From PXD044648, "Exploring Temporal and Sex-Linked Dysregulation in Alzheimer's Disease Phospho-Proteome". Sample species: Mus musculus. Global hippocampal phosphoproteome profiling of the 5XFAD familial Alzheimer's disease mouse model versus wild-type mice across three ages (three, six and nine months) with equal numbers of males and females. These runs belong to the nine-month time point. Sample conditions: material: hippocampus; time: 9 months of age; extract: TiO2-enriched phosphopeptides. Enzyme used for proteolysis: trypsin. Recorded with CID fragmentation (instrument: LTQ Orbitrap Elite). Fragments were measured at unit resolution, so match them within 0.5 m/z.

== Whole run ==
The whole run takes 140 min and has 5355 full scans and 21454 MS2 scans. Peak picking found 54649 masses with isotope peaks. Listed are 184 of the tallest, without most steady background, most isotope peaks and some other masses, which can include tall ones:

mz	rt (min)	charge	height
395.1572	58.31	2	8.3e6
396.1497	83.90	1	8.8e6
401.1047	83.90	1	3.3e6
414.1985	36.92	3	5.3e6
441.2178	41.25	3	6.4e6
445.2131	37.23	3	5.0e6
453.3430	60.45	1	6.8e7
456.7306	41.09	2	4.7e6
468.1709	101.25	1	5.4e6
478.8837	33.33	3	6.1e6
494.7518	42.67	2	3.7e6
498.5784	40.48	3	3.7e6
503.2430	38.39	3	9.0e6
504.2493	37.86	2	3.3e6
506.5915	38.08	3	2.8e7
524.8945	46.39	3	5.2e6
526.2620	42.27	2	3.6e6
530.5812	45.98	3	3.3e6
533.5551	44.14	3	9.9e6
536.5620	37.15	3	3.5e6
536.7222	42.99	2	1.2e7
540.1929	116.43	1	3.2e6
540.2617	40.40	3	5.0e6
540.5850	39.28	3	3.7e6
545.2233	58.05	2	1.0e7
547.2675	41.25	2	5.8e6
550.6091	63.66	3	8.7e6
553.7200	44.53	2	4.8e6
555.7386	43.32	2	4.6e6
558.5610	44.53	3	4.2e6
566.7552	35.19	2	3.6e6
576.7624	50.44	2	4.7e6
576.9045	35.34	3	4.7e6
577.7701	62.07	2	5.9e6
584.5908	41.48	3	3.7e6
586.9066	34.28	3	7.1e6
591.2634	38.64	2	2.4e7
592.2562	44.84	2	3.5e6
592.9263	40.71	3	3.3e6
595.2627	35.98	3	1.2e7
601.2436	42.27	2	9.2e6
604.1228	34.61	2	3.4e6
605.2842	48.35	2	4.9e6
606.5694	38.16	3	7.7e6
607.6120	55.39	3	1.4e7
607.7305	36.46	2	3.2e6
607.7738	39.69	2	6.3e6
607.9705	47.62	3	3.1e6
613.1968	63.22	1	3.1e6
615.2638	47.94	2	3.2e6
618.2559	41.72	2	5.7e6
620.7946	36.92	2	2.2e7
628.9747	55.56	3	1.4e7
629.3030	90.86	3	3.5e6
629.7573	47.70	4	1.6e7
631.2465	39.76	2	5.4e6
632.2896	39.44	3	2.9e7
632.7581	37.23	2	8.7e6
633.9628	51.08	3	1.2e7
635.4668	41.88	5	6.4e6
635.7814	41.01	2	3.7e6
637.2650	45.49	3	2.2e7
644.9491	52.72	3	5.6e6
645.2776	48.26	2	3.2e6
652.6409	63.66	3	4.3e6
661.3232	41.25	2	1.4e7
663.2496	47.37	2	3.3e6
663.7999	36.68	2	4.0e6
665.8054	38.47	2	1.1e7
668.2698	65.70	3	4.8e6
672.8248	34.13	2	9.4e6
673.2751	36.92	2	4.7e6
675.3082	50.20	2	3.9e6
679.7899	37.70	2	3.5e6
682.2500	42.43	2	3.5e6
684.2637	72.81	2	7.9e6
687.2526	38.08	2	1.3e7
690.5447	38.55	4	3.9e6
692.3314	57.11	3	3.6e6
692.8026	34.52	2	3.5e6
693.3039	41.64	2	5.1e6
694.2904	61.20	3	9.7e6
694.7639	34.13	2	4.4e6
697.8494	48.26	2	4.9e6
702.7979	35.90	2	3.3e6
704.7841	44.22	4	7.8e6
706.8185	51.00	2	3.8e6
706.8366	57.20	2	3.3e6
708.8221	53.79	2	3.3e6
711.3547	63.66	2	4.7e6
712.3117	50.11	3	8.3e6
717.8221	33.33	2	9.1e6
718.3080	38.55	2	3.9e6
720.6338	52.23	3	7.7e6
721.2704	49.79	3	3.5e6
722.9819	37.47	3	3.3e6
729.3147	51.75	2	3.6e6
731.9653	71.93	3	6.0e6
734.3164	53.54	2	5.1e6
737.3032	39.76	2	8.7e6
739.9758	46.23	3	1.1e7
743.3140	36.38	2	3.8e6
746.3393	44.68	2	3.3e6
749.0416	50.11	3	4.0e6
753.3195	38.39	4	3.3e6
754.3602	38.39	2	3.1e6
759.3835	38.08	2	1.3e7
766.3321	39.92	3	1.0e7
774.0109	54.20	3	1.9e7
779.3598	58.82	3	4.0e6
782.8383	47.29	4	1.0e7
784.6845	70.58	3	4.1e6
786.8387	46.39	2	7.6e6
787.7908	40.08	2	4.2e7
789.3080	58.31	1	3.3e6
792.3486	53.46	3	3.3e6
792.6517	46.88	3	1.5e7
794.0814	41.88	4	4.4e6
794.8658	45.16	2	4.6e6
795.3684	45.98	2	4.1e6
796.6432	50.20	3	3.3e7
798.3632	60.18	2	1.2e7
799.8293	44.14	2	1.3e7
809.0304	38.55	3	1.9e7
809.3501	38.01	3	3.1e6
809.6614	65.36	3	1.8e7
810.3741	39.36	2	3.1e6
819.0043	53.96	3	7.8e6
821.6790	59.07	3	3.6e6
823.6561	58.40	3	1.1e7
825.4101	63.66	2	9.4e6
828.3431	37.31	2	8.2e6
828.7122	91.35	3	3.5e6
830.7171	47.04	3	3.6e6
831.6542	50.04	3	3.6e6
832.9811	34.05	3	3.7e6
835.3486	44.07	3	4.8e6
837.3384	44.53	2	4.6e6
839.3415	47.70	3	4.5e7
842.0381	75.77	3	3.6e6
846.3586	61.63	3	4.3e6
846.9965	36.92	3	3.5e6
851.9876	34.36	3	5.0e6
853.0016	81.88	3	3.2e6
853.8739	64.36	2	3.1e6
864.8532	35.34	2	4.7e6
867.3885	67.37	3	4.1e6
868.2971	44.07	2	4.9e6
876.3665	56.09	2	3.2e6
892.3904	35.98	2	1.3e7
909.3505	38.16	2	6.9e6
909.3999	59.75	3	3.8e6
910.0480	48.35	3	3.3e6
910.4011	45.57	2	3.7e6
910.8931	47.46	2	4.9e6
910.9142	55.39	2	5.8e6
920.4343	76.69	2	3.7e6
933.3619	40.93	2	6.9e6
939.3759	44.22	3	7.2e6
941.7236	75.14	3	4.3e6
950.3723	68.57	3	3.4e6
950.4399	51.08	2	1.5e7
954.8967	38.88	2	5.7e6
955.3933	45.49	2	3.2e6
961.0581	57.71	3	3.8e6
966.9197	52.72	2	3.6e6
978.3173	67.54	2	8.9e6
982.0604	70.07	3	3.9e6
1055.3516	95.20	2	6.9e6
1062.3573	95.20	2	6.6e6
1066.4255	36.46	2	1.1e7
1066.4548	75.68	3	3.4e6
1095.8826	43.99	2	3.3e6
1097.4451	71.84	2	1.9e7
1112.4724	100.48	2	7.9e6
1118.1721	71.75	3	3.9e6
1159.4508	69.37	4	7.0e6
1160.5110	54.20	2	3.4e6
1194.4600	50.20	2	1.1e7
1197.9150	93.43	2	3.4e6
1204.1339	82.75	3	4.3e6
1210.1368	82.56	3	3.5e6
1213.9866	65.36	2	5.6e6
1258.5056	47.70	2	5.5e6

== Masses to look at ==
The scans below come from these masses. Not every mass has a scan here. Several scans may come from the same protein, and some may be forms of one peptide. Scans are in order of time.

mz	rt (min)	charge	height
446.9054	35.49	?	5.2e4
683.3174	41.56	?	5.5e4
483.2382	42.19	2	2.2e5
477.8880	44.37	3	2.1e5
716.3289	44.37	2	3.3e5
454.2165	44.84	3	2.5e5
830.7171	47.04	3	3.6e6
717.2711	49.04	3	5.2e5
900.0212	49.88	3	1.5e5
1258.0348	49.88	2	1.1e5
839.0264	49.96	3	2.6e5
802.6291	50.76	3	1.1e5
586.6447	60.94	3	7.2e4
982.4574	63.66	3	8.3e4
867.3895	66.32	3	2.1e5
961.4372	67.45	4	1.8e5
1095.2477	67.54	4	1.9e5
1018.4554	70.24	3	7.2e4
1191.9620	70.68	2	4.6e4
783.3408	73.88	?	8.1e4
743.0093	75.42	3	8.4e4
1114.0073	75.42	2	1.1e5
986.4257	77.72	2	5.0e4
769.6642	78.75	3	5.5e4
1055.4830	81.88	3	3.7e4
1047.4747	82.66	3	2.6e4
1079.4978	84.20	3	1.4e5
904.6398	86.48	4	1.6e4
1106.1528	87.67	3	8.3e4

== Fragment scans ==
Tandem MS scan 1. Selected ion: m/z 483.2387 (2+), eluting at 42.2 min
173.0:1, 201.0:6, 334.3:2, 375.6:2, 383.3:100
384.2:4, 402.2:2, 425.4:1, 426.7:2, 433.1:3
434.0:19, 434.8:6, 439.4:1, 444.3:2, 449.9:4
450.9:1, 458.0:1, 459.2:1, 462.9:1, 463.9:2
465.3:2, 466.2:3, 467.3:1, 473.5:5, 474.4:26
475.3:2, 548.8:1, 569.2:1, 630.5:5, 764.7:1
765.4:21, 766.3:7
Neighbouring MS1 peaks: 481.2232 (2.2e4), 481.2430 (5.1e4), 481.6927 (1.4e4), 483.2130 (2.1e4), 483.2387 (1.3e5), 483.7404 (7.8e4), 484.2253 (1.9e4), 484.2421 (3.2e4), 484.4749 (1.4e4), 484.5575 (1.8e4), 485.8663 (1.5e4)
Marked peaks: 765.4 -> y7, 383.3 -> y7++, 334.3 -> y7-H3PO4++, 466.2 -> b5-H3PO4, 434.0 -> p-H3PO4++, 474.4 -> p-H2O++, 467.3 -> b5-H3PO4 M+1, 766.3 -> y7 M+1
Proposed peptides:
* LSPVS(ph)PSAK - 0.85
* LSPVSPS(ph)AK - 0.15
These differ only in where the modification sits.
Protein: Ankyrin-2 (Ank2, Q8C8R3)

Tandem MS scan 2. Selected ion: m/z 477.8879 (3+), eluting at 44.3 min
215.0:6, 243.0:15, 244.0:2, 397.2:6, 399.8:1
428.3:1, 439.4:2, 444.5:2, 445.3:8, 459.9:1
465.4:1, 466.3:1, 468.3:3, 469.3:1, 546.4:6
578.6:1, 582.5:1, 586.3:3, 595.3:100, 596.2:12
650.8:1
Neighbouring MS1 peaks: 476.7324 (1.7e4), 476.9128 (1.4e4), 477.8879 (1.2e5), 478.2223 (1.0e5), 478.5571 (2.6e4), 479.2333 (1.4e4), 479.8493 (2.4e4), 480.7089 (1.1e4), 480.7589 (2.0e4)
Marked peaks: 595.3 -> y11++, 397.2 -> y11+++, 243.0 -> b2 +LE, 546.4 -> y11-H3PO4++, 586.3 -> y11-H2O++, 468.3 -> b10-H3PO4++, 445.3 -> p-H3PO4+++
Proposed peptides:
* LEPAASSLS(ph)PDHK - 0.45
* LEPAASS(ph)LSPDHK - 0.10
* LEPAAS(ph)SLSPDHK - 0.05
These differ only in where the modification sits.
Protein: PALM2-AKAP2 fusion protein (Pakap, O54931), if the peptide is right

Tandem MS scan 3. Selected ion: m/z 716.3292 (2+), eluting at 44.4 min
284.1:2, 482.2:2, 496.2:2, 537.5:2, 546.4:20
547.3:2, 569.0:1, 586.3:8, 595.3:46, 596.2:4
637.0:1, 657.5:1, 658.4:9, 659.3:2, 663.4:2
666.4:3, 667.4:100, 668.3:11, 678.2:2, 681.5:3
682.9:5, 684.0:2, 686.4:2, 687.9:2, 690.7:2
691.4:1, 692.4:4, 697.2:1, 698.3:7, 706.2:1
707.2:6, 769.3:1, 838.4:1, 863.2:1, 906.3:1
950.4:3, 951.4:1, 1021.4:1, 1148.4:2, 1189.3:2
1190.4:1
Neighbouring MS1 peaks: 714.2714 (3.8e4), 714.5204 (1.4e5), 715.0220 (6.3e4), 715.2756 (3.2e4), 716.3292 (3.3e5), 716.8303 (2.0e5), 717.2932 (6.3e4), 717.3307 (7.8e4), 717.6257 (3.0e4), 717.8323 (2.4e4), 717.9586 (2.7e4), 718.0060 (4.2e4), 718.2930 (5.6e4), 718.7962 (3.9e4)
Marked peaks: 284.1 -> y2 +HK, 496.2 -> y4 +PD, 663.4 -> y5 +S(ph), 950.4 -> y8 +SSL, 1189.3 -> y11 +PAA, 595.3 -> y11++, 769.3 -> b8, 1148.4 -> b11 +S(ph)PD, 678.2 -> y6-H3PO4, 546.4 -> y11-H3PO4++, 586.3 -> y11-H2O++, 838.4 -> b9-H3PO4, 667.4 -> p-H3PO4++, 707.2 -> p-H2O++, 951.4 -> y8 M+1, 1190.4 -> y11 M+1
Proposed peptides:
* LEPAASSLS(ph)PDHK - 0.98
Protein: PALM2-AKAP2 fusion protein (Pakap, O54931)

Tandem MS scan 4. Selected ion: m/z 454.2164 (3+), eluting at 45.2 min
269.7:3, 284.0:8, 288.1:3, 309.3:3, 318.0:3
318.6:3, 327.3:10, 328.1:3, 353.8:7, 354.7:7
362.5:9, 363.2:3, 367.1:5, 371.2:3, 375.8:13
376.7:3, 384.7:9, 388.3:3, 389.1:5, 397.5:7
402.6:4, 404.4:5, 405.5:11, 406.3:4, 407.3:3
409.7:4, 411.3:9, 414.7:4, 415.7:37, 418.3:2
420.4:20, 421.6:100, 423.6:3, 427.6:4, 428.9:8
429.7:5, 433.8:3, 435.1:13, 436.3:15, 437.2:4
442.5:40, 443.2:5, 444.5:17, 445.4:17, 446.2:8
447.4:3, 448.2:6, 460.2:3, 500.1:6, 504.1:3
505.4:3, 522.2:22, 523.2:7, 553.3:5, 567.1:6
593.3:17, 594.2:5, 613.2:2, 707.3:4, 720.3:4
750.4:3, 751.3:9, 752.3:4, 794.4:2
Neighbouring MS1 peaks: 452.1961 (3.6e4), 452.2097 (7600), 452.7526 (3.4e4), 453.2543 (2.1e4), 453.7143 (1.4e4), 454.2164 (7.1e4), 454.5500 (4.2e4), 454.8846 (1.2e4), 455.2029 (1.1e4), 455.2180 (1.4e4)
Marked peaks: 435.1 -> y3 +FLR, 522.2 -> y4 +S, 593.3 -> y5 +A, 707.3 -> y6 +N, 794.4 -> y7 +S, 567.1 -> b4, 384.7 -> b6++ +SN, 420.4 -> b7++ +A, 375.8 -> b6-H2O++, 371.2 -> b7-H3PO4++, 411.3 -> b7-H2O++, 414.7 -> b8-H3PO4++, 421.6 -> p-H3PO4+++, 523.2 -> y4 M+1, 594.2 -> y5 M+1
Proposed peptides:
* RKS(ph)DSNASFLR - 0.85
* RKSDS(ph)NASFLR - 0.10
These differ only in where the modification sits.
Protein: a variant or close relative of Ankyrin-2 (Ank2, Q8C8R3)

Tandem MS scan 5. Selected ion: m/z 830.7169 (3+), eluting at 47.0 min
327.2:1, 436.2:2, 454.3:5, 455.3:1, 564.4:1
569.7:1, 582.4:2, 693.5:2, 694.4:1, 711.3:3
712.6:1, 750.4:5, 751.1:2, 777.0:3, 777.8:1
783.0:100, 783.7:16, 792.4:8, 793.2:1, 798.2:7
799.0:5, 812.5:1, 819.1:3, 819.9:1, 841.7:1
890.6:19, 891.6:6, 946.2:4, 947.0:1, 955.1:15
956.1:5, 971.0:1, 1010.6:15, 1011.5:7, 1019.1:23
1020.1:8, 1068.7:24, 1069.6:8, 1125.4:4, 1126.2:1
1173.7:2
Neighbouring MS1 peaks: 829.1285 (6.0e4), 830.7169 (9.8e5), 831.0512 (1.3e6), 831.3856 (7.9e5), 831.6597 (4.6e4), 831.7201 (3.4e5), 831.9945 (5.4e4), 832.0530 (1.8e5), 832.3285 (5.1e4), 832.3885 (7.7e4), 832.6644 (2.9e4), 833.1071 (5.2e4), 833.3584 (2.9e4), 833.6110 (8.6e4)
Marked peaks: 890.6 -> y15++, 955.1 -> y16++ +E, 1019.1 -> y17++ +Q, 1068.7 -> y18++ +V, 783.0 -> y20+++ +PI, 454.3 -> b5, 582.4 -> b6 +Q, 711.3 -> b7 +E, 436.2 -> b5-H2O, 455.3 -> b5 M+1
Proposed peptides:
* GSPIVQEPEEASEPKEESS(ph)PRK - 0.75
* GSPIVQEPEEASEPKEES(ph)SPRK - 0.20
These differ only in where the modification sits.
Protein: Ankyrin-2 (Ank2, Q8C8R3)

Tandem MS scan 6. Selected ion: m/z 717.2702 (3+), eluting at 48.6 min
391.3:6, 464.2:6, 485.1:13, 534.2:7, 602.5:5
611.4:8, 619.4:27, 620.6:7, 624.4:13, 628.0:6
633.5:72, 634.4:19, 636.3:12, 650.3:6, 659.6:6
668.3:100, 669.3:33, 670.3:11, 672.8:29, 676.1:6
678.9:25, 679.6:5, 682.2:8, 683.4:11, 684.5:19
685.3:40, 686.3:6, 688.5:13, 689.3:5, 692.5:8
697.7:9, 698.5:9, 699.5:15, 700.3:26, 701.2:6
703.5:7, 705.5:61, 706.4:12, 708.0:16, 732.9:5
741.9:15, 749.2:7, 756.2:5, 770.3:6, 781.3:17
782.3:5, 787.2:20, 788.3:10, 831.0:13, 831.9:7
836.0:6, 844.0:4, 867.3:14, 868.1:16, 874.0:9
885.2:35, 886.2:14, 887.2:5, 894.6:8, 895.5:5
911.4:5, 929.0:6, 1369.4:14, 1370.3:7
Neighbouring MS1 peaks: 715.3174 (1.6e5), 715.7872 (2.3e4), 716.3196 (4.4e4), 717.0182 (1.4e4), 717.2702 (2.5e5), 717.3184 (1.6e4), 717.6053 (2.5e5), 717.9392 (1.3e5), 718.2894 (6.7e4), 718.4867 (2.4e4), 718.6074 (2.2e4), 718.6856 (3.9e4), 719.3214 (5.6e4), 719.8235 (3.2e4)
Marked peaks: 464.2 -> y4, 611.4 -> y5 +M(ox), 668.3 -> y6 +G, 781.3 -> y7 +I, 391.3 -> y7++, 633.5 -> y11++, 697.7 -> y12++ +E, 628.0 -> b5, 756.2 -> b6 +Q, 885.2 -> b7 +E, 1369.4 -> b11, 741.9 -> b12++ +I, 770.3 -> b13++ +G, 844.0 -> b14++ +M(ox), 894.6 -> b15++ +T, 650.3 -> y6-H2O, 624.4 -> y11-H2O++, 787.2 -> b7-H3PO4, 867.3 -> b7-H2O, 636.3 -> b11-H3PO4++, 732.9 -> b12-H2O++, 929.0 -> b16-H2O++, 485.1 -> a4, 669.3 -> y6 M+1, 782.3 -> y7 M+1, 788.3 -> b7-H3PO4 M+1, 886.2 -> b7 M+1, 1370.3 -> b11 M+1
Proposed peptides:
* ES(ph)ESDQEPEEEIGM(ox)TSEK - 0.45
* ESES(ph)DQEPEEEIGM(ox)TSEK - 0.45
These differ only in where the modification sits.
Protein: Ankyrin-2 (Ank2, Q8C8R3)

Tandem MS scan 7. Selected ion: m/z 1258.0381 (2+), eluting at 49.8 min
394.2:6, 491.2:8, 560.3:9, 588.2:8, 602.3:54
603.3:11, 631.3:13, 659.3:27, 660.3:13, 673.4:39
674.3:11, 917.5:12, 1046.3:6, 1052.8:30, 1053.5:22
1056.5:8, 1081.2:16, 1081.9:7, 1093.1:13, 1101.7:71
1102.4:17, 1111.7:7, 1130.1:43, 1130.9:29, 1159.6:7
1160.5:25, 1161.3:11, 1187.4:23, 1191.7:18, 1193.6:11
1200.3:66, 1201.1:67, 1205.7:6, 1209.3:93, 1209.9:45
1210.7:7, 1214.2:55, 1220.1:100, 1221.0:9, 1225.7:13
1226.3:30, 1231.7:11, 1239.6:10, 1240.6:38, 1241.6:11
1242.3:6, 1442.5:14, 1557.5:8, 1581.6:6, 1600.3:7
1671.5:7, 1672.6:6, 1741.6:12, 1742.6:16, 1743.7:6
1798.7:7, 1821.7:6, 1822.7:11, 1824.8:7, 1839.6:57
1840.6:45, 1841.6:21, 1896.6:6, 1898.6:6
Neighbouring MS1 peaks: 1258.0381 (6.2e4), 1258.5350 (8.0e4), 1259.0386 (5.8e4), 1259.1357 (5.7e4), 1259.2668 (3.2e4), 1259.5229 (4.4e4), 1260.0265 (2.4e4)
Marked peaks: 602.3 -> y6, 673.4 -> y7 +A, 917.5 -> y9 +ED, 1046.3 -> y10 +E, 1160.5 -> y11 +N, 1442.5 -> y13 +S(ph)D, 1557.5 -> y14 +D, 1671.5 -> y15 +N, 1742.6 -> y16 +A, 1839.6 -> y17 +P, 1101.7 -> y21++, 1130.1 -> y22++ +G, 1240.6 -> b12, 1741.6 -> y17-H3PO4, 1821.7 -> y17-H2O, 1822.7 -> y17-NH3, 1081.2 -> y22-H3PO4++, 394.2 -> b4-NH3, 491.2 -> b5-NH3, 588.2 -> b6-NH3, 659.3 -> b7-NH3, 1056.5 -> b11-NH3, 1581.6 -> b15-NH3, 1896.6 -> b18-NH3, 1052.8 -> y20++ or y21-H3PO4++, 1209.3 -> p-H3PO4++, 603.3 -> y6 M+1, 660.3 -> b7-NH3 M+1, 674.3 -> y7 M+1, 1161.3 -> y11 M+1, 1241.6 -> b12 M+1, 1672.6 -> y15 M+1, 1743.7 -> y16 M+1, 1840.6 -> y17 M+1
Proposed peptides:
* QQGPPPAPANDS(ph)DNEEDAPASSLK - 0.99
Protein: Protein TANC1 (Tanc1, Q0VGY8)

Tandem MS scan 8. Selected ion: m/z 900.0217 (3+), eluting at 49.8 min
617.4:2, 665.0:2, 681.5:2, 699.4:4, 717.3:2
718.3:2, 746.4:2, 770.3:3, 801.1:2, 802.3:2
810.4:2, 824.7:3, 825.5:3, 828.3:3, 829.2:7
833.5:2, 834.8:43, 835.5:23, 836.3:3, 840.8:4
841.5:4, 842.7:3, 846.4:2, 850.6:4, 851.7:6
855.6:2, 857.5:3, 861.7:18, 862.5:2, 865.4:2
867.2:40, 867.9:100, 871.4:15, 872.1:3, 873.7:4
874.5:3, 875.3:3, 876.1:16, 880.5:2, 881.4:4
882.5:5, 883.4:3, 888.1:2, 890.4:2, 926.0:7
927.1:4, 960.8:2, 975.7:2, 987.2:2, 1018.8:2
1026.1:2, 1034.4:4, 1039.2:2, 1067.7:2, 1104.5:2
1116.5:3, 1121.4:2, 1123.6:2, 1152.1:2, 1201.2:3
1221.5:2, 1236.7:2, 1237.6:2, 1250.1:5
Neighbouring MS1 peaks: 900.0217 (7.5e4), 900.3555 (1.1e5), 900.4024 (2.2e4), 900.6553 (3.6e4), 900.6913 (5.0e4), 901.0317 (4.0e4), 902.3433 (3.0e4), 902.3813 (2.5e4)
Marked peaks: 717.3 -> y8, 1104.5 -> y11 +EEE, 1116.5 -> y20++, 1221.5 -> y22++ +PL, 1250.1 -> y23++ +G, 699.4 -> y8-H2O, 867.2 -> p-H3PO4+++
Proposed peptides:
* KAGPLGGS(ph)S(ph)YEEEEEEEGGGGGERK - 0.60
* KAGPLGGS(ph)SY(ph)EEEEEEEGGGGGERK - 0.20
* KAGPLGGSS(ph)Y(ph)EEEEEEEGGGGGERK - 0.15
These differ only in where the modification sits.
Protein: Nectin-1 (Nectin1, Q9JKF6)

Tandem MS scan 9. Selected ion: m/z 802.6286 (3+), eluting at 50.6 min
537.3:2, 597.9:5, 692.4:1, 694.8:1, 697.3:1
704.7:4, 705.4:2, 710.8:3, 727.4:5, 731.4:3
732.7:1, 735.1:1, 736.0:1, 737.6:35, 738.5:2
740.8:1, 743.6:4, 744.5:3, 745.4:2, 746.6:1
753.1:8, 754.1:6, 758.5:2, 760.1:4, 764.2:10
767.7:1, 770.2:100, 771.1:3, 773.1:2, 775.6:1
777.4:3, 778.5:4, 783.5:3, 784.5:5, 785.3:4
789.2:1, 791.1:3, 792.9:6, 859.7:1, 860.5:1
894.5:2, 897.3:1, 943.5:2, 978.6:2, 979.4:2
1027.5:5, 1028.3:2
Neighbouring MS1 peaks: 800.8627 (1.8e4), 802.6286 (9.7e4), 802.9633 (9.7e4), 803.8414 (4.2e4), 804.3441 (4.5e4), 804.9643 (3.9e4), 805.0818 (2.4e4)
Marked peaks: 778.5 -> y13++, 1027.5 -> y17++, 978.6 -> y17-H3PO4++, 770.2 -> p-H3PO4+++
Proposed peptides:
* AGGS(ph)PAS(ph)YHGS(ph)PEASLC(cam)PQHR - 0.65
* AGGS(ph)PASY(ph)HGS(ph)PEASLC(cam)PQHR - 0.10
* AGGS(ph)PAS(ph)Y(ph)HGSPEASLC(cam)PQHR - 0.05
These differ only in where the modification sits.
Protein: MKIAA1065 protein (Epn2, Q69ZS5), if the peptide is right

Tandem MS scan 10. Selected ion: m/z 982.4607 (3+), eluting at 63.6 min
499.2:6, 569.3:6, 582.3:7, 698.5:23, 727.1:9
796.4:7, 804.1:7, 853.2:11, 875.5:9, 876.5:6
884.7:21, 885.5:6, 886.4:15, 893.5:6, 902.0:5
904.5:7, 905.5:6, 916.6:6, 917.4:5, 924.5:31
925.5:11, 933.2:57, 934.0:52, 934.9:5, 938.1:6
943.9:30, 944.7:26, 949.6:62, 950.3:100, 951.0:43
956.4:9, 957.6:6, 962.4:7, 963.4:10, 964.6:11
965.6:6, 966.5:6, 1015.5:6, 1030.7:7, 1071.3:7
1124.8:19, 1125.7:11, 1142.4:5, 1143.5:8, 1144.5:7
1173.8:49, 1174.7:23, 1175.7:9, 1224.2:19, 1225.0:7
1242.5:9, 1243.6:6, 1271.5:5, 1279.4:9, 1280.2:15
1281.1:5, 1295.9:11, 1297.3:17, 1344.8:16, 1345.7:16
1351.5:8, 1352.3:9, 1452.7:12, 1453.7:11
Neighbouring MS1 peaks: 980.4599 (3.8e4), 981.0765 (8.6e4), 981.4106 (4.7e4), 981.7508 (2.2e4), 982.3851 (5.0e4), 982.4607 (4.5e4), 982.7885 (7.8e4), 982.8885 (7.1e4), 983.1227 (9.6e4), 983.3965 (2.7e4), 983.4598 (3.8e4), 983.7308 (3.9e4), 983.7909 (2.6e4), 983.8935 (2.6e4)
Marked peaks: 886.4 -> y8, 1015.5 -> y9 +E, 1143.5 -> y10 +Q, 1242.5 -> y11 +V, 1452.7 -> y13 +PI, 727.1 -> y13++, 1173.8 -> y21++, 1224.2 -> y22++ +T, 1344.8 -> y24++ +LQ, 499.2 -> b4, 796.4 -> b7 +TPV, 902.0 -> b16++, 1295.9 -> y24-H3PO4++, 582.3 -> b5-H2O, 698.5 -> b13-H3PO4++, 1124.8 -> y21-H3PO4++ or y20++, 1351.5 -> b25-H3PO4++ or b24++, 949.6 -> p-H3PO4+++, 1144.5 -> y10 M+1, 1453.7 -> y13 M+1
Proposed peptides:
* PC(cam)LQTPVTSERGS(ph)PIVQEPEEASEPK - 0.75
* PC(cam)LQTPVT(ph)SERGSPIVQEPEEASEPK - 0.10
* PC(cam)LQTPVTS(ph)ERGSPIVQEPEEASEPK - 0.10
These differ only in where the modification sits.
Protein: Ankyrin-2 (Ank2, Q8C8R3)

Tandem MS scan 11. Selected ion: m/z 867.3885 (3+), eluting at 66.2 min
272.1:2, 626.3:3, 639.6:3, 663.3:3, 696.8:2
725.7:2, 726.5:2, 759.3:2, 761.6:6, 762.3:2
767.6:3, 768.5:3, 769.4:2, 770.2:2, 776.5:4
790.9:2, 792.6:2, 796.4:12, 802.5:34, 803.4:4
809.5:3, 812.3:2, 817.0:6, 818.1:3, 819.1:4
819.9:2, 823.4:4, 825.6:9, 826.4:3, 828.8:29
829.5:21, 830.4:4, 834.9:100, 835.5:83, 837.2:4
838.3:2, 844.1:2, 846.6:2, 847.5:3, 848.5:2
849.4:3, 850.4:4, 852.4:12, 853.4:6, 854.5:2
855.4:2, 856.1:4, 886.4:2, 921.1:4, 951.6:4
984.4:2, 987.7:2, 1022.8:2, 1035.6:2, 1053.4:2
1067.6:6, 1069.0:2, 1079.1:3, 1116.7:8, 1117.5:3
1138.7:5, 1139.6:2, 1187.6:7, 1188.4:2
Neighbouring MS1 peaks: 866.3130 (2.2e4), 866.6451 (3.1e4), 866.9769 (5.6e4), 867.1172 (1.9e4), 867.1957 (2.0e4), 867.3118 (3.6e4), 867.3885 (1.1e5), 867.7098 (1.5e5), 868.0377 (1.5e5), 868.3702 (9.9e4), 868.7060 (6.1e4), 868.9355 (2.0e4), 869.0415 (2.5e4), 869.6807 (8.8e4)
Marked peaks: 626.3 -> y6, 852.4 -> y8 +PE, 951.6 -> y9 +V, 639.6 -> y12++ +RGL, 825.6 -> b14++, 835.5 -> y8-NH3, 1187.6 -> y22-H3PO4++, 776.5 -> b14-H3PO4++, 834.9 -> p-H3PO4+++, 853.4 -> y8 M+1
Proposed peptides:
* KGS(ph)SEES(ph)VDEDRGLVPEPLPTAK - 0.30
* KGSS(ph)EES(ph)VDEDRGLVPEPLPTAK - 0.30
* KGS(ph)S(ph)EESVDEDRGLVPEPLPTAK - 0.30
These differ only in where the modification sits.
Protein: Ankyrin-2 (Ank2, Q8C8R3)

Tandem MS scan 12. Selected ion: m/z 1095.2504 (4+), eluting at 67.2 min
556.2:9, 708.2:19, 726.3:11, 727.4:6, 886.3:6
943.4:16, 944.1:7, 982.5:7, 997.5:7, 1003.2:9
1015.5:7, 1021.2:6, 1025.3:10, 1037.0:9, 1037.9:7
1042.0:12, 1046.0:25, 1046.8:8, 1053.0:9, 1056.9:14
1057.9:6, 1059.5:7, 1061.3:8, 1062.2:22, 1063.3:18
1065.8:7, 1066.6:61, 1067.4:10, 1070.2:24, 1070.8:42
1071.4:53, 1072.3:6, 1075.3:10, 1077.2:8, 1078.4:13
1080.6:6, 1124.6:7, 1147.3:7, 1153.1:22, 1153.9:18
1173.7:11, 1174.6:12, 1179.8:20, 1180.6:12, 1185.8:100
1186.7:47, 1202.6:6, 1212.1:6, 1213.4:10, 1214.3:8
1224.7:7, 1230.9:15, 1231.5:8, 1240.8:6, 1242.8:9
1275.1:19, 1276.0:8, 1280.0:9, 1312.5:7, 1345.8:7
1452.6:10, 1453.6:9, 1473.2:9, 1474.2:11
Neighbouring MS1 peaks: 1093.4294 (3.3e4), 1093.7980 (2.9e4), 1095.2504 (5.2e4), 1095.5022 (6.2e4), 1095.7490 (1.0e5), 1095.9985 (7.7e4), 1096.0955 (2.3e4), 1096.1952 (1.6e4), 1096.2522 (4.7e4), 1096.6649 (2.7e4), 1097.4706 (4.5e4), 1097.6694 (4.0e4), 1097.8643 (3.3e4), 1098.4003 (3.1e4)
Marked peaks: 886.3 -> y8, 1015.5 -> y9 +E, 1242.8 -> y11 +VQ, 1452.6 -> y13 +PI, 1173.7 -> y21++, 1473.2 -> y26++, 982.5 -> y26+++, 1185.8 -> y32+++, 1275.1 -> y34+++ +ST(ph), 556.2 -> b5, 997.5 -> y9-H2O, 1124.6 -> y21-H3PO4++, 726.3 -> b7-H3PO4, 1025.3 -> y27+++ or y18++, 1070.8 -> p-H3PO4++++, 727.4 -> b7-H3PO4 M+1, 1453.6 -> y13 M+1
Proposed peptides:
* TPEDIST(ph)PPEGTKPC(cam)LQTPVTSERGS(ph)PIVQEPEEASEPK - 0.10
* TPEDIS(ph)TPPEGTKPC(cam)LQTPVTSERGS(ph)PIVQEPEEASEPK - 0.10
* T(ph)PEDISTPPEGTKPC(cam)LQTPVTSERGS(ph)PIVQEPEEASEPK - 0.10
* TPEDISTPPEGT(ph)KPC(cam)LQTPVTSERGS(ph)PIVQEPEEASEPK - 0.10
These differ only in where the modification sits.
Protein: Ankyrin-2 (Ank2, Q8C8R3), if the peptide is right

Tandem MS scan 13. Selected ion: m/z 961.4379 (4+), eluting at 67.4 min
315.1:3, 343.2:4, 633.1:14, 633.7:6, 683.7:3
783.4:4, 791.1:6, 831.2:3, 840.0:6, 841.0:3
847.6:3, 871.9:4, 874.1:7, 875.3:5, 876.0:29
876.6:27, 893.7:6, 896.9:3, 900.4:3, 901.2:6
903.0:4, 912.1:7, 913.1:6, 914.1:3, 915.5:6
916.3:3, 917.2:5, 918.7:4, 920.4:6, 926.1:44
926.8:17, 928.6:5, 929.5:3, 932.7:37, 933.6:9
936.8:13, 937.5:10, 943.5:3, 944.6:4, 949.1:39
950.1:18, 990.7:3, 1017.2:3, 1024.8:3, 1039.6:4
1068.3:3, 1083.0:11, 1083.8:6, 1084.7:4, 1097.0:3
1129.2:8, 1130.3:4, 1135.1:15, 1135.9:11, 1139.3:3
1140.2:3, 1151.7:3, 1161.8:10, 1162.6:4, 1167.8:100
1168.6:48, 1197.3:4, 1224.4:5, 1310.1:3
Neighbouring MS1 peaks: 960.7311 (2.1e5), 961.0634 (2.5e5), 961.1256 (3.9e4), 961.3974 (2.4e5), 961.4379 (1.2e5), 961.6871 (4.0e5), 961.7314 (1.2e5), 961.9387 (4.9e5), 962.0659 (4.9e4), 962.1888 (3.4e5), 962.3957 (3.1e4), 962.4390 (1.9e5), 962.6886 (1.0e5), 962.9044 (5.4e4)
Marked peaks: 949.1 -> y17++, 633.1 -> y17+++, 1039.6 -> y18++ +T(ph), 1083.0 -> y19++ +S, 1197.3 -> y21++ +DI, 1310.1 -> y23++ +PE, 1167.8 -> y30+++, 343.2 -> b4, 915.5 -> b9, 990.7 -> y18-H3PO4++, 1161.8 -> y30-H2O+++, 791.1 -> b15-H3PO4++, 936.8 -> p-H3PO4++++
Proposed peptides:
* ATAVPDSLC(cam)KT(ph)PEDIST(ph)PPEGTKPC(cam)LQTPVTSER - 0.35
* ATAVPDS(ph)LC(cam)KTPEDIST(ph)PPEGTKPC(cam)LQTPVTSER - 0.20
* ATAVPDSLC(cam)KT(ph)PEDIS(ph)TPPEGTKPC(cam)LQTPVTSER - 0.05
These differ only in where the modification sits.
Protein: Ankyrin-2 (Ank2, Q8C8R3), if the peptide is right

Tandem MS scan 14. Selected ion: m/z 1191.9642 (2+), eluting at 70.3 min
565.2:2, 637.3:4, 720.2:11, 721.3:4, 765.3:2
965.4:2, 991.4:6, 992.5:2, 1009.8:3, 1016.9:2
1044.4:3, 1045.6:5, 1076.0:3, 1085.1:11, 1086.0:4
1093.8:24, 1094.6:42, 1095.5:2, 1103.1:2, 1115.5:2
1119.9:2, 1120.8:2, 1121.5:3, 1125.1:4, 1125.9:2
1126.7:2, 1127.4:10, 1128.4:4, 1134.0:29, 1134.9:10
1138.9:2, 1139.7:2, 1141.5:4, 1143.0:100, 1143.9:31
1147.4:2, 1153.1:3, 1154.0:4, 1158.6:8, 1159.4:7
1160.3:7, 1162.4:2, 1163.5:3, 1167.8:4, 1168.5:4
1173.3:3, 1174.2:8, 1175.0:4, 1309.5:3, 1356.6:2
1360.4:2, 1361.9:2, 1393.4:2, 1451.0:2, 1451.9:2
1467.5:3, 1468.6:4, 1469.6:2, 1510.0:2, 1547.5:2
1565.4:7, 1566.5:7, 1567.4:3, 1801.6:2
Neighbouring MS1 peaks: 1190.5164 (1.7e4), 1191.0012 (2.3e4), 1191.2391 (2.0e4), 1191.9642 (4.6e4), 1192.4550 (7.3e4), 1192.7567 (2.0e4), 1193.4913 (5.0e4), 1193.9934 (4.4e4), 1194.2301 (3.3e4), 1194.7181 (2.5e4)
Marked peaks: 565.2 -> y5, 765.3 -> y7 +SL, 991.4 -> y9 +PE, 1158.6 -> y10 +S(ph), 1468.6 -> y12 +ET(ph), 1565.4 -> y13 +P, 637.3 -> b6, 1044.4 -> b9 +T(ph)PE, 1141.5 -> y10-NH3, 1467.5 -> y13-H3PO4, 1547.5 -> y13-H2O, 1009.8 -> y18-H3PO4++, 720.2 -> b7-H3PO4, 1127.4 -> b10-H3PO4, 1143.0 -> p-H3PO4++, 721.3 -> b7-H3PO4 M+1, 992.5 -> y9 M+1, 1128.4 -> b10-H3PO4 M+1, 1469.6 -> y12 M+1, 1566.5 -> y13 M+1
Proposed peptides:
* HEGLAET(ph)PET(ph)S(ph)PESLSFSPK - 0.80
Protein: Ankyrin-2 (Ank2, Q8C8R3), if the peptide is right

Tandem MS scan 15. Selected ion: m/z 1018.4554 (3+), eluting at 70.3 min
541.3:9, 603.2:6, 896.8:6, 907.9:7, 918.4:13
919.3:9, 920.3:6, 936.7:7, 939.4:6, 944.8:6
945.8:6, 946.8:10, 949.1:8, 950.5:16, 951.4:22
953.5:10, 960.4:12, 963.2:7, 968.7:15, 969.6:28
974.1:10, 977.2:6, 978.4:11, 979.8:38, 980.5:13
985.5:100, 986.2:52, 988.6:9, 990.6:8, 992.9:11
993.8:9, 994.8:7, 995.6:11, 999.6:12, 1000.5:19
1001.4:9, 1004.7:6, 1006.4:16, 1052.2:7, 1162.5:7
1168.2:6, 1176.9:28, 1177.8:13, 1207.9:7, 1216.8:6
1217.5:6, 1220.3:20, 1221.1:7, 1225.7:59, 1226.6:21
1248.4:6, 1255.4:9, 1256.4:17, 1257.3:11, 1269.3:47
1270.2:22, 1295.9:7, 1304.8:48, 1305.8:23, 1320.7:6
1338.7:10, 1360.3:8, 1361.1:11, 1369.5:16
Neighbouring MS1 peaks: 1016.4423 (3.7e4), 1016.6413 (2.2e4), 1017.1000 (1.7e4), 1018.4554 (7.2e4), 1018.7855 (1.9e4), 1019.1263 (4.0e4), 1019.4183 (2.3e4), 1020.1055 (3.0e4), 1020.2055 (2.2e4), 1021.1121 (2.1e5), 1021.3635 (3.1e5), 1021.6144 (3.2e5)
Marked peaks: 541.3 -> y5, 950.5 -> y8 +S(ph)LE, 1162.5 -> y10 +PD, 949.1 -> y16++, 1006.4 -> y17++ +D, 1225.7 -> y21++, 1269.3 -> y22++ +S, 1304.8 -> y23++ +A, 1369.5 -> y24++ +E, 979.8 -> y26+++ +SL, 603.2 -> b6, 1052.2 -> b19++, 969.6 -> b26+++, 1168.2 -> y20-H2O++, 1220.3 -> y22-H3PO4++, 896.8 -> b17-H3PO4++, 1207.9 -> b22-H3PO4++, 1176.9 -> y20++ or y21-H3PO4++, 1256.4 -> b23-H3PO4++ or b22++, 985.5 -> p-H3PO4+++
Proposed peptides:
* DSLEASPVLEDNSSHKT(ph)PDS(ph)LEPSPLK selected as M+1 - 0.35
* DSLEASPVLEDNSS(ph)HKTPDS(ph)LEPSPLK selected as M+1 - 0.15
* DSLEASPVLEDNS(ph)SHKTPDS(ph)LEPSPLK selected as M+1 - 0.15
* DSLEASPVLEDNSSHKT(ph)PDSLEPS(ph)PLK selected as M+1 - 0.10
These differ only in where the modification sits.
Protein: Ankyrin-2 (Ank2, Q8C8R3), if the peptide is right

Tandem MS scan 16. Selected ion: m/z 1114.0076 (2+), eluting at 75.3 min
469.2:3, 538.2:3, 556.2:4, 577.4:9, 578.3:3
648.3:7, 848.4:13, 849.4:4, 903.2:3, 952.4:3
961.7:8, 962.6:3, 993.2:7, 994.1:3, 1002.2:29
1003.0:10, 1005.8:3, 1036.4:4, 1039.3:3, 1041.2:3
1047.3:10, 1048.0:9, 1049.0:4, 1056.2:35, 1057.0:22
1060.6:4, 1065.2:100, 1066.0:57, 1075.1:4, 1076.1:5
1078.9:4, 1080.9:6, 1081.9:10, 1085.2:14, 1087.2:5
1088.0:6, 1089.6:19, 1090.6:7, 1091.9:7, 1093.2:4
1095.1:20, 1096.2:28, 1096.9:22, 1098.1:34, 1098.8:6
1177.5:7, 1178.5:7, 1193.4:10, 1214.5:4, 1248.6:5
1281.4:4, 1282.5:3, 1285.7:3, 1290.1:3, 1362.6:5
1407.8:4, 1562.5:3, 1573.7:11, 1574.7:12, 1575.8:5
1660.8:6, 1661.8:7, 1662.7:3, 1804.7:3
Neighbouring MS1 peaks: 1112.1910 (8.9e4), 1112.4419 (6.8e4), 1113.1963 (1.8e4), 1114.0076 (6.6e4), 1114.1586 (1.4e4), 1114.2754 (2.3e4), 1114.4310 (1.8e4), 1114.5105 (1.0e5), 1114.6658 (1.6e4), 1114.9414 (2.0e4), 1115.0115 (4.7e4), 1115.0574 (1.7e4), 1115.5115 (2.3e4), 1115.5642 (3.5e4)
Marked peaks: 577.4 -> y5, 648.3 -> y6 +A, 848.4 -> y8 +SL, 961.7 -> y9 +L, 1177.5 -> y11 +SE, 1248.6 -> y12 +A, 1573.7 -> y15 +PNN, 1660.8 -> y16 +S, 1804.7 -> y18 +GS, 1002.2 -> y20++ +PT, 469.2 -> b6-H3PO4, 556.2 -> b7-H3PO4, 952.4 -> b11-H3PO4, 1039.3 -> b12-H3PO4, 1281.4 -> b14-H3PO4, 1562.5 -> b16-NH3, 1065.2 -> p-H3PO4++, 578.3 -> y5 M+1, 849.4 -> y8 M+1, 962.6 -> y9 M+1, 1282.5 -> b14-H3PO4 M+1, 1574.7 -> y15 M+1, 1661.8 -> y16 M+1
Proposed peptides:
* GS(ph)PTGSSPNNASELSLASLTEK - 0.90
Protein: Cytospin-B (Specc1, Q5SXY1)

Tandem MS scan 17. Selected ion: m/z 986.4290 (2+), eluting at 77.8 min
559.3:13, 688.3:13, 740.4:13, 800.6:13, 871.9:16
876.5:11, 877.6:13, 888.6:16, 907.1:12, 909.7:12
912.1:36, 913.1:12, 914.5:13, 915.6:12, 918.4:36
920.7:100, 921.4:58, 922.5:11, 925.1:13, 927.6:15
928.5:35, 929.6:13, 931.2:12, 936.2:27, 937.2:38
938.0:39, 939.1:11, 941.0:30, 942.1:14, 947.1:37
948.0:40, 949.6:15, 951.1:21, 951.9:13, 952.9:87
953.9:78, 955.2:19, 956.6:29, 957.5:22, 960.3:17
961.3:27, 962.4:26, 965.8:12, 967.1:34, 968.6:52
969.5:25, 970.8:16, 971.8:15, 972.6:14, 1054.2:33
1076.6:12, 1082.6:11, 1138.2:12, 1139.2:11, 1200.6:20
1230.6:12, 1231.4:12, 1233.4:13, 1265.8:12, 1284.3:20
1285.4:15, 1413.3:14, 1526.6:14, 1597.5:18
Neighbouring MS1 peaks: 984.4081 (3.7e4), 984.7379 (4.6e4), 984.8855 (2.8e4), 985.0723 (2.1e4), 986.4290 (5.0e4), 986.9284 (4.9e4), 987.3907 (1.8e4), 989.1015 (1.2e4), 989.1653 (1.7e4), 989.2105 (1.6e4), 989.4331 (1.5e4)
Marked peaks: 559.3 -> y5, 688.3 -> y6 +E, 918.4 -> y8 +TE, 925.1 -> b9, 1054.2 -> b10 +E, 1284.3 -> b12 +TE, 1413.3 -> b13 +E, 1526.6 -> b14 +L, 1597.5 -> b15 +A, 907.1 -> b9-H2O, 937.2 -> p-H3PO4++
Proposed peptides:
* ITVNGDSS(ph)AETEELANEI - 0.55
* ITVNGDS(ph)SAETEELANEI - 0.30
These differ only in where the modification sits.
Protein: N-alpha-acetyltransferase 15, NatA auxiliary subunit (Naa15, Q80UM3)

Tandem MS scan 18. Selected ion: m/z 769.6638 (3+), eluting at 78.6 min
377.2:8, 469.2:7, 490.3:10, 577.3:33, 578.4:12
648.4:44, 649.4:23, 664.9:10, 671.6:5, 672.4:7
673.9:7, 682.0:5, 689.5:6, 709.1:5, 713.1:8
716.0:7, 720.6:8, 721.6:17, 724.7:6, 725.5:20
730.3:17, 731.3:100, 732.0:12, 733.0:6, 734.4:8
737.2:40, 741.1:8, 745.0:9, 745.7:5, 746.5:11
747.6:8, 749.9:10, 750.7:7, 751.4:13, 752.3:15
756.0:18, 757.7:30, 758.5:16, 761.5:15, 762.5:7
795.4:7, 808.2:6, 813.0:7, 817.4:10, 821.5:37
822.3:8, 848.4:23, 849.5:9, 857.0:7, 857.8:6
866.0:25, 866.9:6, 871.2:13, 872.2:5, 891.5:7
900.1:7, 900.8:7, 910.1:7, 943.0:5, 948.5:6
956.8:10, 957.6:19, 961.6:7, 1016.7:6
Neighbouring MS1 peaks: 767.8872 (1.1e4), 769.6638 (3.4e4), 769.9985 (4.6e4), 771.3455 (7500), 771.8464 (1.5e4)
Relative to scan 16, the neutral mass is about 79.97 Da heavier. The peaks in common include that scan's y5, y6, y8 and y9.
Marked peaks: 377.2 -> y3 +TEK, 490.3 -> y4 +L, 577.3 -> y5 +S, 648.4 -> y6 +A, 761.5 -> y7 +L, 848.4 -> y8 +S, 961.6 -> y9 +L, 871.2 -> y16++, 943.0 -> y18++ +GS, 730.3 -> b14++, 866.0 -> b17++ +SLA, 469.2 -> b6-H3PO4, 664.9 -> b13-H2O++, 821.5 -> b16-H2O++, 737.2 -> p-H3PO4+++, 578.4 -> y5 M+1, 649.4 -> y6 M+1, 762.5 -> y7 M+1, 849.5 -> y8 M+1
Proposed peptides:
* GS(ph)PTGSS(ph)PNNASELSLASLTEK - 0.55
* GS(ph)PTGSSPNNAS(ph)ELSLASLTEK - 0.20
* GSPTGSS(ph)PNNAS(ph)ELSLASLTEK - 0.05
* GSPTGS(ph)S(ph)PNNASELSLASLTEK - 0.05
These differ only in where the modification sits.
Protein: Cytospin-B (Specc1, Q5SXY1)

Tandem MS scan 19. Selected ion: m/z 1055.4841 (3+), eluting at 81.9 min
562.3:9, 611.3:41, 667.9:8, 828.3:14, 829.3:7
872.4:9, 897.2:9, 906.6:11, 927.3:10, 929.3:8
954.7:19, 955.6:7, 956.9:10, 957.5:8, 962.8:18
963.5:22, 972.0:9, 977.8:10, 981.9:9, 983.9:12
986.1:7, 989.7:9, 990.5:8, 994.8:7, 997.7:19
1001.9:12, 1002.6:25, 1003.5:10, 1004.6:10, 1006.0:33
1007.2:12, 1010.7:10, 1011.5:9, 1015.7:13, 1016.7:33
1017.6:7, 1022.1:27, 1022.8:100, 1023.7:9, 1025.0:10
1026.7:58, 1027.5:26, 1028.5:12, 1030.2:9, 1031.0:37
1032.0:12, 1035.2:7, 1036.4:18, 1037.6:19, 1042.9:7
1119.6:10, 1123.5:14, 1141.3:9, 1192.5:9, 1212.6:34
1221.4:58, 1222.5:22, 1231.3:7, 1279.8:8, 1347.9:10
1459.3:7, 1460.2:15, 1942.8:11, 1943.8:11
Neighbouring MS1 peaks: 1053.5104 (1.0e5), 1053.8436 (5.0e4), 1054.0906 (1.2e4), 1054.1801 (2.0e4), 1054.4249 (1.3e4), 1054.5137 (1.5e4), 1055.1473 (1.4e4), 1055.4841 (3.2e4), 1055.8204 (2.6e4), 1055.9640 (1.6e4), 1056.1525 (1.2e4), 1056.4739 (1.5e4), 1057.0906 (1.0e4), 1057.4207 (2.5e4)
Marked peaks: 957.5 -> y8, 1221.4 -> y10 +PS(ph), 611.3 -> y10++, 667.9 -> y11++ +L, 897.2 -> y15++, 927.3 -> b9, 872.4 -> b16++, 1942.8 -> b18 +SL, 972.0 -> b18++, 1123.5 -> y10-H3PO4, 562.3 -> y10-H3PO4++, 1001.9 -> y17-H2O++, 1026.7 -> y18-H3PO4++, 906.6 -> b17-H2O++, 828.3 -> y7 or b8, 1022.8 -> p-H3PO4+++, 1222.5 -> y10 M+1, 1943.8 -> b18 M+1
Proposed peptides:
* ATTPQLTDVSEDLDQQSLPS(ph)EPEEALNR selected as M+1 - 0.75
Protein: Reticulophagy regulator 2 (Retreg2, Q6NS82), if the peptide is right

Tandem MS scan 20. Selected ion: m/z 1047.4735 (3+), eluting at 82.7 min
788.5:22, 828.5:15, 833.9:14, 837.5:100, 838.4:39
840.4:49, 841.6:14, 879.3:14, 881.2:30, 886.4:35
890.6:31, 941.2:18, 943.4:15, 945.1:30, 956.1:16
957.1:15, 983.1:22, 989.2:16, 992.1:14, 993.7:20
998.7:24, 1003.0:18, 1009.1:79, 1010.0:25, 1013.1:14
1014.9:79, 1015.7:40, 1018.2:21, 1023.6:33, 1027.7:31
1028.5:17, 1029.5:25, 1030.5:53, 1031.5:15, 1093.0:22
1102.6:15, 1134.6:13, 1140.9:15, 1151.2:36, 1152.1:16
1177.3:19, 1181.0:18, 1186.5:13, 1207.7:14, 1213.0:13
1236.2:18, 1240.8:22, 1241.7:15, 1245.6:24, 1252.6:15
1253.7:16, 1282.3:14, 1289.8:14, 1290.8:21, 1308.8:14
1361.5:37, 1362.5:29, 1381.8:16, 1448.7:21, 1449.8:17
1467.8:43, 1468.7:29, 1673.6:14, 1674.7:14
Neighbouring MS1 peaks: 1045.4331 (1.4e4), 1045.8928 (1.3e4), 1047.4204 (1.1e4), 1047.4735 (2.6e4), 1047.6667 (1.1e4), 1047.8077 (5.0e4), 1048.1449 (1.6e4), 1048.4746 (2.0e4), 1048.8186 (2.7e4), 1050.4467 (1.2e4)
Marked peaks: 886.4 -> y8, 943.4 -> y9 +G, 1030.5 -> y10 +S, 1177.3 -> y11 +F, 1361.5 -> y13 +PS, 1673.6 -> y16 +PQS, 837.5 -> y16++, 945.1 -> y19++ +GAS, 1102.6 -> y21++ +WE, 1151.2 -> y22++ +P, 1207.7 -> y23++ +L, 1308.8 -> y25++ +SD, 840.4 -> b8, 1252.6 -> b11 +PWE, 1467.8 -> b14 +GAS, 890.6 -> b17++ +PQS, 1236.2 -> b24++, 1448.7 -> b29-H3PO4++ or y14, 1014.9 -> p-H3PO4+++, 841.6 -> b8 M+1, 1031.5 -> y10 M+1, 1362.5 -> y13 M+1, 1468.7 -> b14 M+1, 1674.7 -> y16 M+1
Proposed peptides:
* KPSLVSDLPWEGASPQSPSFSGSEDSGS(ph)PK - 0.75
* KPSLVSDLPWEGASPQSPSFSGSEDS(ph)GSPK - 0.15
* KPSLVSDLPWEGASPQSPSFSGS(ph)EDSGSPK - 0.05
These differ only in where the modification sits.
Protein: Beta-2-syntrophin (Sntb2, Q61235)

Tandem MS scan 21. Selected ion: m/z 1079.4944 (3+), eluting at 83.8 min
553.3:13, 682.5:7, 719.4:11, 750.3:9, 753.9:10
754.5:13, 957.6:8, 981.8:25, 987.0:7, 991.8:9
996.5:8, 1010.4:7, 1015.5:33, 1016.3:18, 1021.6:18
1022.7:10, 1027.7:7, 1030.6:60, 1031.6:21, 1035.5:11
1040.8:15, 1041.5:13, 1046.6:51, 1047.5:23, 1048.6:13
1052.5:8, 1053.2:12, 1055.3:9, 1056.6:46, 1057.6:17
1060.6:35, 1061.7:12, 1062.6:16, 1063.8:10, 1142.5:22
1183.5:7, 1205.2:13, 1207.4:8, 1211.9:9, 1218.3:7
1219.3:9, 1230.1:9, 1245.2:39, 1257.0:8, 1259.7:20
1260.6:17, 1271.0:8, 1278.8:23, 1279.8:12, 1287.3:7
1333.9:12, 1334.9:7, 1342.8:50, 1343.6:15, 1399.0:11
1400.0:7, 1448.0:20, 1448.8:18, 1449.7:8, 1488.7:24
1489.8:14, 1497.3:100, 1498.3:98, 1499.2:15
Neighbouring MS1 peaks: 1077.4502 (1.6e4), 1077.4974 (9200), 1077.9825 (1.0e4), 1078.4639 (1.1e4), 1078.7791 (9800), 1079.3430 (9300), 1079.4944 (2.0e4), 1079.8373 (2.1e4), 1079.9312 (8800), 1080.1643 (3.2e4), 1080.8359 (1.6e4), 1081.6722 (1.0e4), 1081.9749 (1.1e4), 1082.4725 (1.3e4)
Marked peaks: 553.3 -> y5, 1027.7 -> y18++, 1259.7 -> y22++, 719.4 -> b7, 1183.5 -> b11, 750.3 -> b14++ +DSN, 1055.3 -> b19++, 1205.2 -> b22++ +ATQ, 1278.8 -> b23++ +F, 1342.8 -> b24++ +Q, 1497.3 -> b27++ +PIV, 1052.5 -> b10-H2O, 1399.0 -> b26-H3PO4++ or y25-H2O++
Proposed peptides:
* VQPPSPLPS(ph)SIDSNSS(ph)PEEATQFQPIVPK - 0.20
* VQPPS(ph)PLPSSIDSNSS(ph)PEEATQFQPIVPK - 0.15
* VQPPSPLPSS(ph)IDSNSS(ph)PEEATQFQPIVPK - 0.10
These differ only in where the modification sits.
Protein: Ankyrin-2 (Ank2, Q8C8R3), if the peptide is right

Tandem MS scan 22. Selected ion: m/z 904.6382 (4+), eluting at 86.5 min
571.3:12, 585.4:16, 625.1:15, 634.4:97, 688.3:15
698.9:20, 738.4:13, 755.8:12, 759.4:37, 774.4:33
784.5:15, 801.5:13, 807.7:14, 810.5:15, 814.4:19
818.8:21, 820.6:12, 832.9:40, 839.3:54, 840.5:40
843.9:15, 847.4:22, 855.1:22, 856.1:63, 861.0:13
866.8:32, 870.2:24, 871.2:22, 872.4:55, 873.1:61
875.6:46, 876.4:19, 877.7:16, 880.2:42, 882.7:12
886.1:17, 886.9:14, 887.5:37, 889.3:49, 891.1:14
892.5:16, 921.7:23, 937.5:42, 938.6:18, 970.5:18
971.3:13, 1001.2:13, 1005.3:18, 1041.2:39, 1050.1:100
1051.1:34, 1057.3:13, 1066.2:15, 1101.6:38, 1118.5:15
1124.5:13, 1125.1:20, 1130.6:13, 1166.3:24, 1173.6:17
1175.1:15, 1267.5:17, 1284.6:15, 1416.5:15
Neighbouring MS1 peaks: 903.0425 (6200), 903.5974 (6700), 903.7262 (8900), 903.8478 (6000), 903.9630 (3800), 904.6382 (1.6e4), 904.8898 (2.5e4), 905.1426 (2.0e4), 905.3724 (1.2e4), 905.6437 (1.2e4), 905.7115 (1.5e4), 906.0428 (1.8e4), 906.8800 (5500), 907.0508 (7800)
Marked peaks: 688.3 -> y8, 1267.5 -> y15, 634.4 -> y15++, 698.9 -> y16++ +E, 755.8 -> y17++ +L, 870.2 -> y19++ +ET, 1050.1 -> y22++ +PYV, 810.5 -> b7, 970.5 -> b8 +C(cam), 1416.5 -> b12, 1175.1 -> b20++, 814.4 -> y10-H3PO4, 1173.6 -> y25-H3PO4++, 1101.6 -> b19-H2O++, 1001.2 -> y22-H3PO4++ or y21++, 880.2 -> p-H3PO4++++
Proposed peptides:
* LIPLDEEC(cam)AMDETPYVETLEPGGSGGS(ph)PDGAGGSK - 0.55
* LIPLDEEC(cam)AMDETPYVETLEPGGS(ph)GGSPDGAGGSK - 0.30
These differ only in where the modification sits.
Protein: Serine/threonine-protein phosphatase 1 regulatory subunit 10 (Ppp1r10, Q80W00)

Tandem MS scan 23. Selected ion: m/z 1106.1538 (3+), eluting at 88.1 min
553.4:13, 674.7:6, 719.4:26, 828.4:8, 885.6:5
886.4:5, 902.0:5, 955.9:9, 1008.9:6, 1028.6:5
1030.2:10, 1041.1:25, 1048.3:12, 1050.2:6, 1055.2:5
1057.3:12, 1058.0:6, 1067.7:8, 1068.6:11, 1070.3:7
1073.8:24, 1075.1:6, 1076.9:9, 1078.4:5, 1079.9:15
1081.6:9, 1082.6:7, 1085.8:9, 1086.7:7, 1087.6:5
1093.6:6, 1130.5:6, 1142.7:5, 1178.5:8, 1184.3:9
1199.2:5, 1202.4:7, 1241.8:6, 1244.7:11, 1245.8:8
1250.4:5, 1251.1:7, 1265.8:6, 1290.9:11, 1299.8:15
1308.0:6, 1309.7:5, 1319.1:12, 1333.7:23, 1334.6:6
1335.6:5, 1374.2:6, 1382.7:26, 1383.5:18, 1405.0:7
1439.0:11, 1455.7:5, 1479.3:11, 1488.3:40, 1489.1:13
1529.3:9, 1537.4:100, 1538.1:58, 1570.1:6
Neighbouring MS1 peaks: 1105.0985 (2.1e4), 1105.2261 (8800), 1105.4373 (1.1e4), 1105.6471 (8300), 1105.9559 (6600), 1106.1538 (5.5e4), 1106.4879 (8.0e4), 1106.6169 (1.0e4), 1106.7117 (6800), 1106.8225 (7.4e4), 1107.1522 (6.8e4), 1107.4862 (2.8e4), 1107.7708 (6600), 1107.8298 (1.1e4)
Marked peaks: 553.4 -> y5, 828.4 -> y7 +FQ, 1067.7 -> y18++, 1299.8 -> y22++, 719.4 -> b7, 1130.5 -> b20++, 1382.7 -> b24++, 1537.4 -> b27++ +PIV, 885.6 -> b9-H2O, 886.4 -> b9-NH3, 1081.6 -> b20-H3PO4++, 1309.7 -> b23-H2O++, 1333.7 -> b24-H3PO4++, 1085.8 -> b11-H3PO4 or b19-H2O++, 1439.0 -> b26-H3PO4++ or y25-H2O++, 1073.8 -> p-H3PO4+++
Proposed peptides:
* VQPPSPLPSS(ph)IDSNS(ph)S(ph)PEEATQFQPIVPK - 0.15
* VQPPSPLPS(ph)SIDSNS(ph)S(ph)PEEATQFQPIVPK - 0.15
* VQPPSPLPSS(ph)IDS(ph)NSS(ph)PEEATQFQPIVPK - 0.15
* VQPPSPLPS(ph)SIDS(ph)NSS(ph)PEEATQFQPIVPK - 0.10
These differ only in where the modification sits.
Protein: Ankyrin-2 (Ank2, Q8C8R3), if the peptide is right

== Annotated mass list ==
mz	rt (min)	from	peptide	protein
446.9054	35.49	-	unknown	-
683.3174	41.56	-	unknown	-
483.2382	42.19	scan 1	LSPVS(ph)PSAK (site uncertain)	Ank2
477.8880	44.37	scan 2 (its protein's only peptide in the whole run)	LEPAASSLS(ph)PDHK (only a guess)	Pakap, if the peptide is right (rests on one peptide)
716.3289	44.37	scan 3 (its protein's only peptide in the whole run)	LEPAASSLS(ph)PDHK	Pakap (rests on one peptide)
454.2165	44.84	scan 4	RKS(ph)DSNASFLR (site uncertain)	a variant or close relative of Ank2
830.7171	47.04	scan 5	GSPIVQEPEEASEPKEESS(ph)PRK (site uncertain)	Ank2
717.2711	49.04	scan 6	ES(ph)ESDQEPEEEIGM(ox)TSEK (site uncertain)	Ank2
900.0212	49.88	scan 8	KAGPLGGS(ph)S(ph)YEEEEEEEGGGGGERK (site uncertain)	Nectin1
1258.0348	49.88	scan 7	QQGPPPAPANDS(ph)DNEEDAPASSLK	Tanc1
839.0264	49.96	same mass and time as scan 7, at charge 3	QQGPPPAPANDS(ph)DNEEDAPASSLK	Tanc1
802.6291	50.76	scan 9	AGGS(ph)PAS(ph)YHGS(ph)PEASLC(cam)PQHR (uncertain)	Epn2, if the peptide is right
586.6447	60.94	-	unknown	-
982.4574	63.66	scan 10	PC(cam)LQTPVTSERGS(ph)PIVQEPEEASEPK (site uncertain)	Ank2
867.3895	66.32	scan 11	KGS(ph)SEES(ph)VDEDRGLVPEPLPTAK (site uncertain)	Ank2
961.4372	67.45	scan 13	ATAVPDSLC(cam)KT(ph)PEDIST(ph)PPEGTKPC(cam)LQTPVTSER (only a guess)	Ank2, if the peptide is right
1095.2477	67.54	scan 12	TPEDIST(ph)PPEGTKPC(cam)LQTPVTSERGS(ph)PIVQEPEEASEPK (only a guess)	Ank2, if the peptide is right
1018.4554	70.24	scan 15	DSLEASPVLEDNSSHKT(ph)PDS(ph)LEPSPLK selected as M+1 (only a guess)	Ank2, if the peptide is right
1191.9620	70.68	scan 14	HEGLAET(ph)PET(ph)S(ph)PESLSFSPK (uncertain)	Ank2, if the peptide is right
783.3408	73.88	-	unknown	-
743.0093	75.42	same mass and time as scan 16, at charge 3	GS(ph)PTGSSPNNASELSLASLTEK	Specc1
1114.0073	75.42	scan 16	GS(ph)PTGSSPNNASELSLASLTEK	Specc1
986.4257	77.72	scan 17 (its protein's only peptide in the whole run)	ITVNGDSS(ph)AETEELANEI (site uncertain)	Naa15 (rests on one peptide)
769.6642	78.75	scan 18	GS(ph)PTGSS(ph)PNNASELSLASLTEK (site uncertain)	Specc1
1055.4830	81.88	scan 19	ATTPQLTDVSEDLDQQSLPS(ph)EPEEALNR selected as M+1 (uncertain)	Retreg2, if the peptide is right
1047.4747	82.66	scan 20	KPSLVSDLPWEGASPQSPSFSGSEDSGS(ph)PK (site uncertain)	Sntb2
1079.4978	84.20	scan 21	VQPPSPLPS(ph)SIDSNSS(ph)PEEATQFQPIVPK (only a guess)	Ank2, if the peptide is right
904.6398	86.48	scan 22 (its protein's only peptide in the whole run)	LIPLDEEC(cam)AMDETPYVETLEPGGSGGS(ph)PDGAGGSK (site uncertain)	Ppp1r10 (rests on one peptide)
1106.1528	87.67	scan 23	VQPPSPLPSS(ph)IDSNS(ph)S(ph)PEEATQFQPIVPK (only a guess)	Ank2, if the peptide is right

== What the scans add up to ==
- Scans 1, 4, 5, 6, 10 and 11: 6 peptides of Ankyrin-2 (Ank2, Q8C8R3) or of its close relatives. Scans 12, 13, 14, 15, 21 and 23 may belong here too.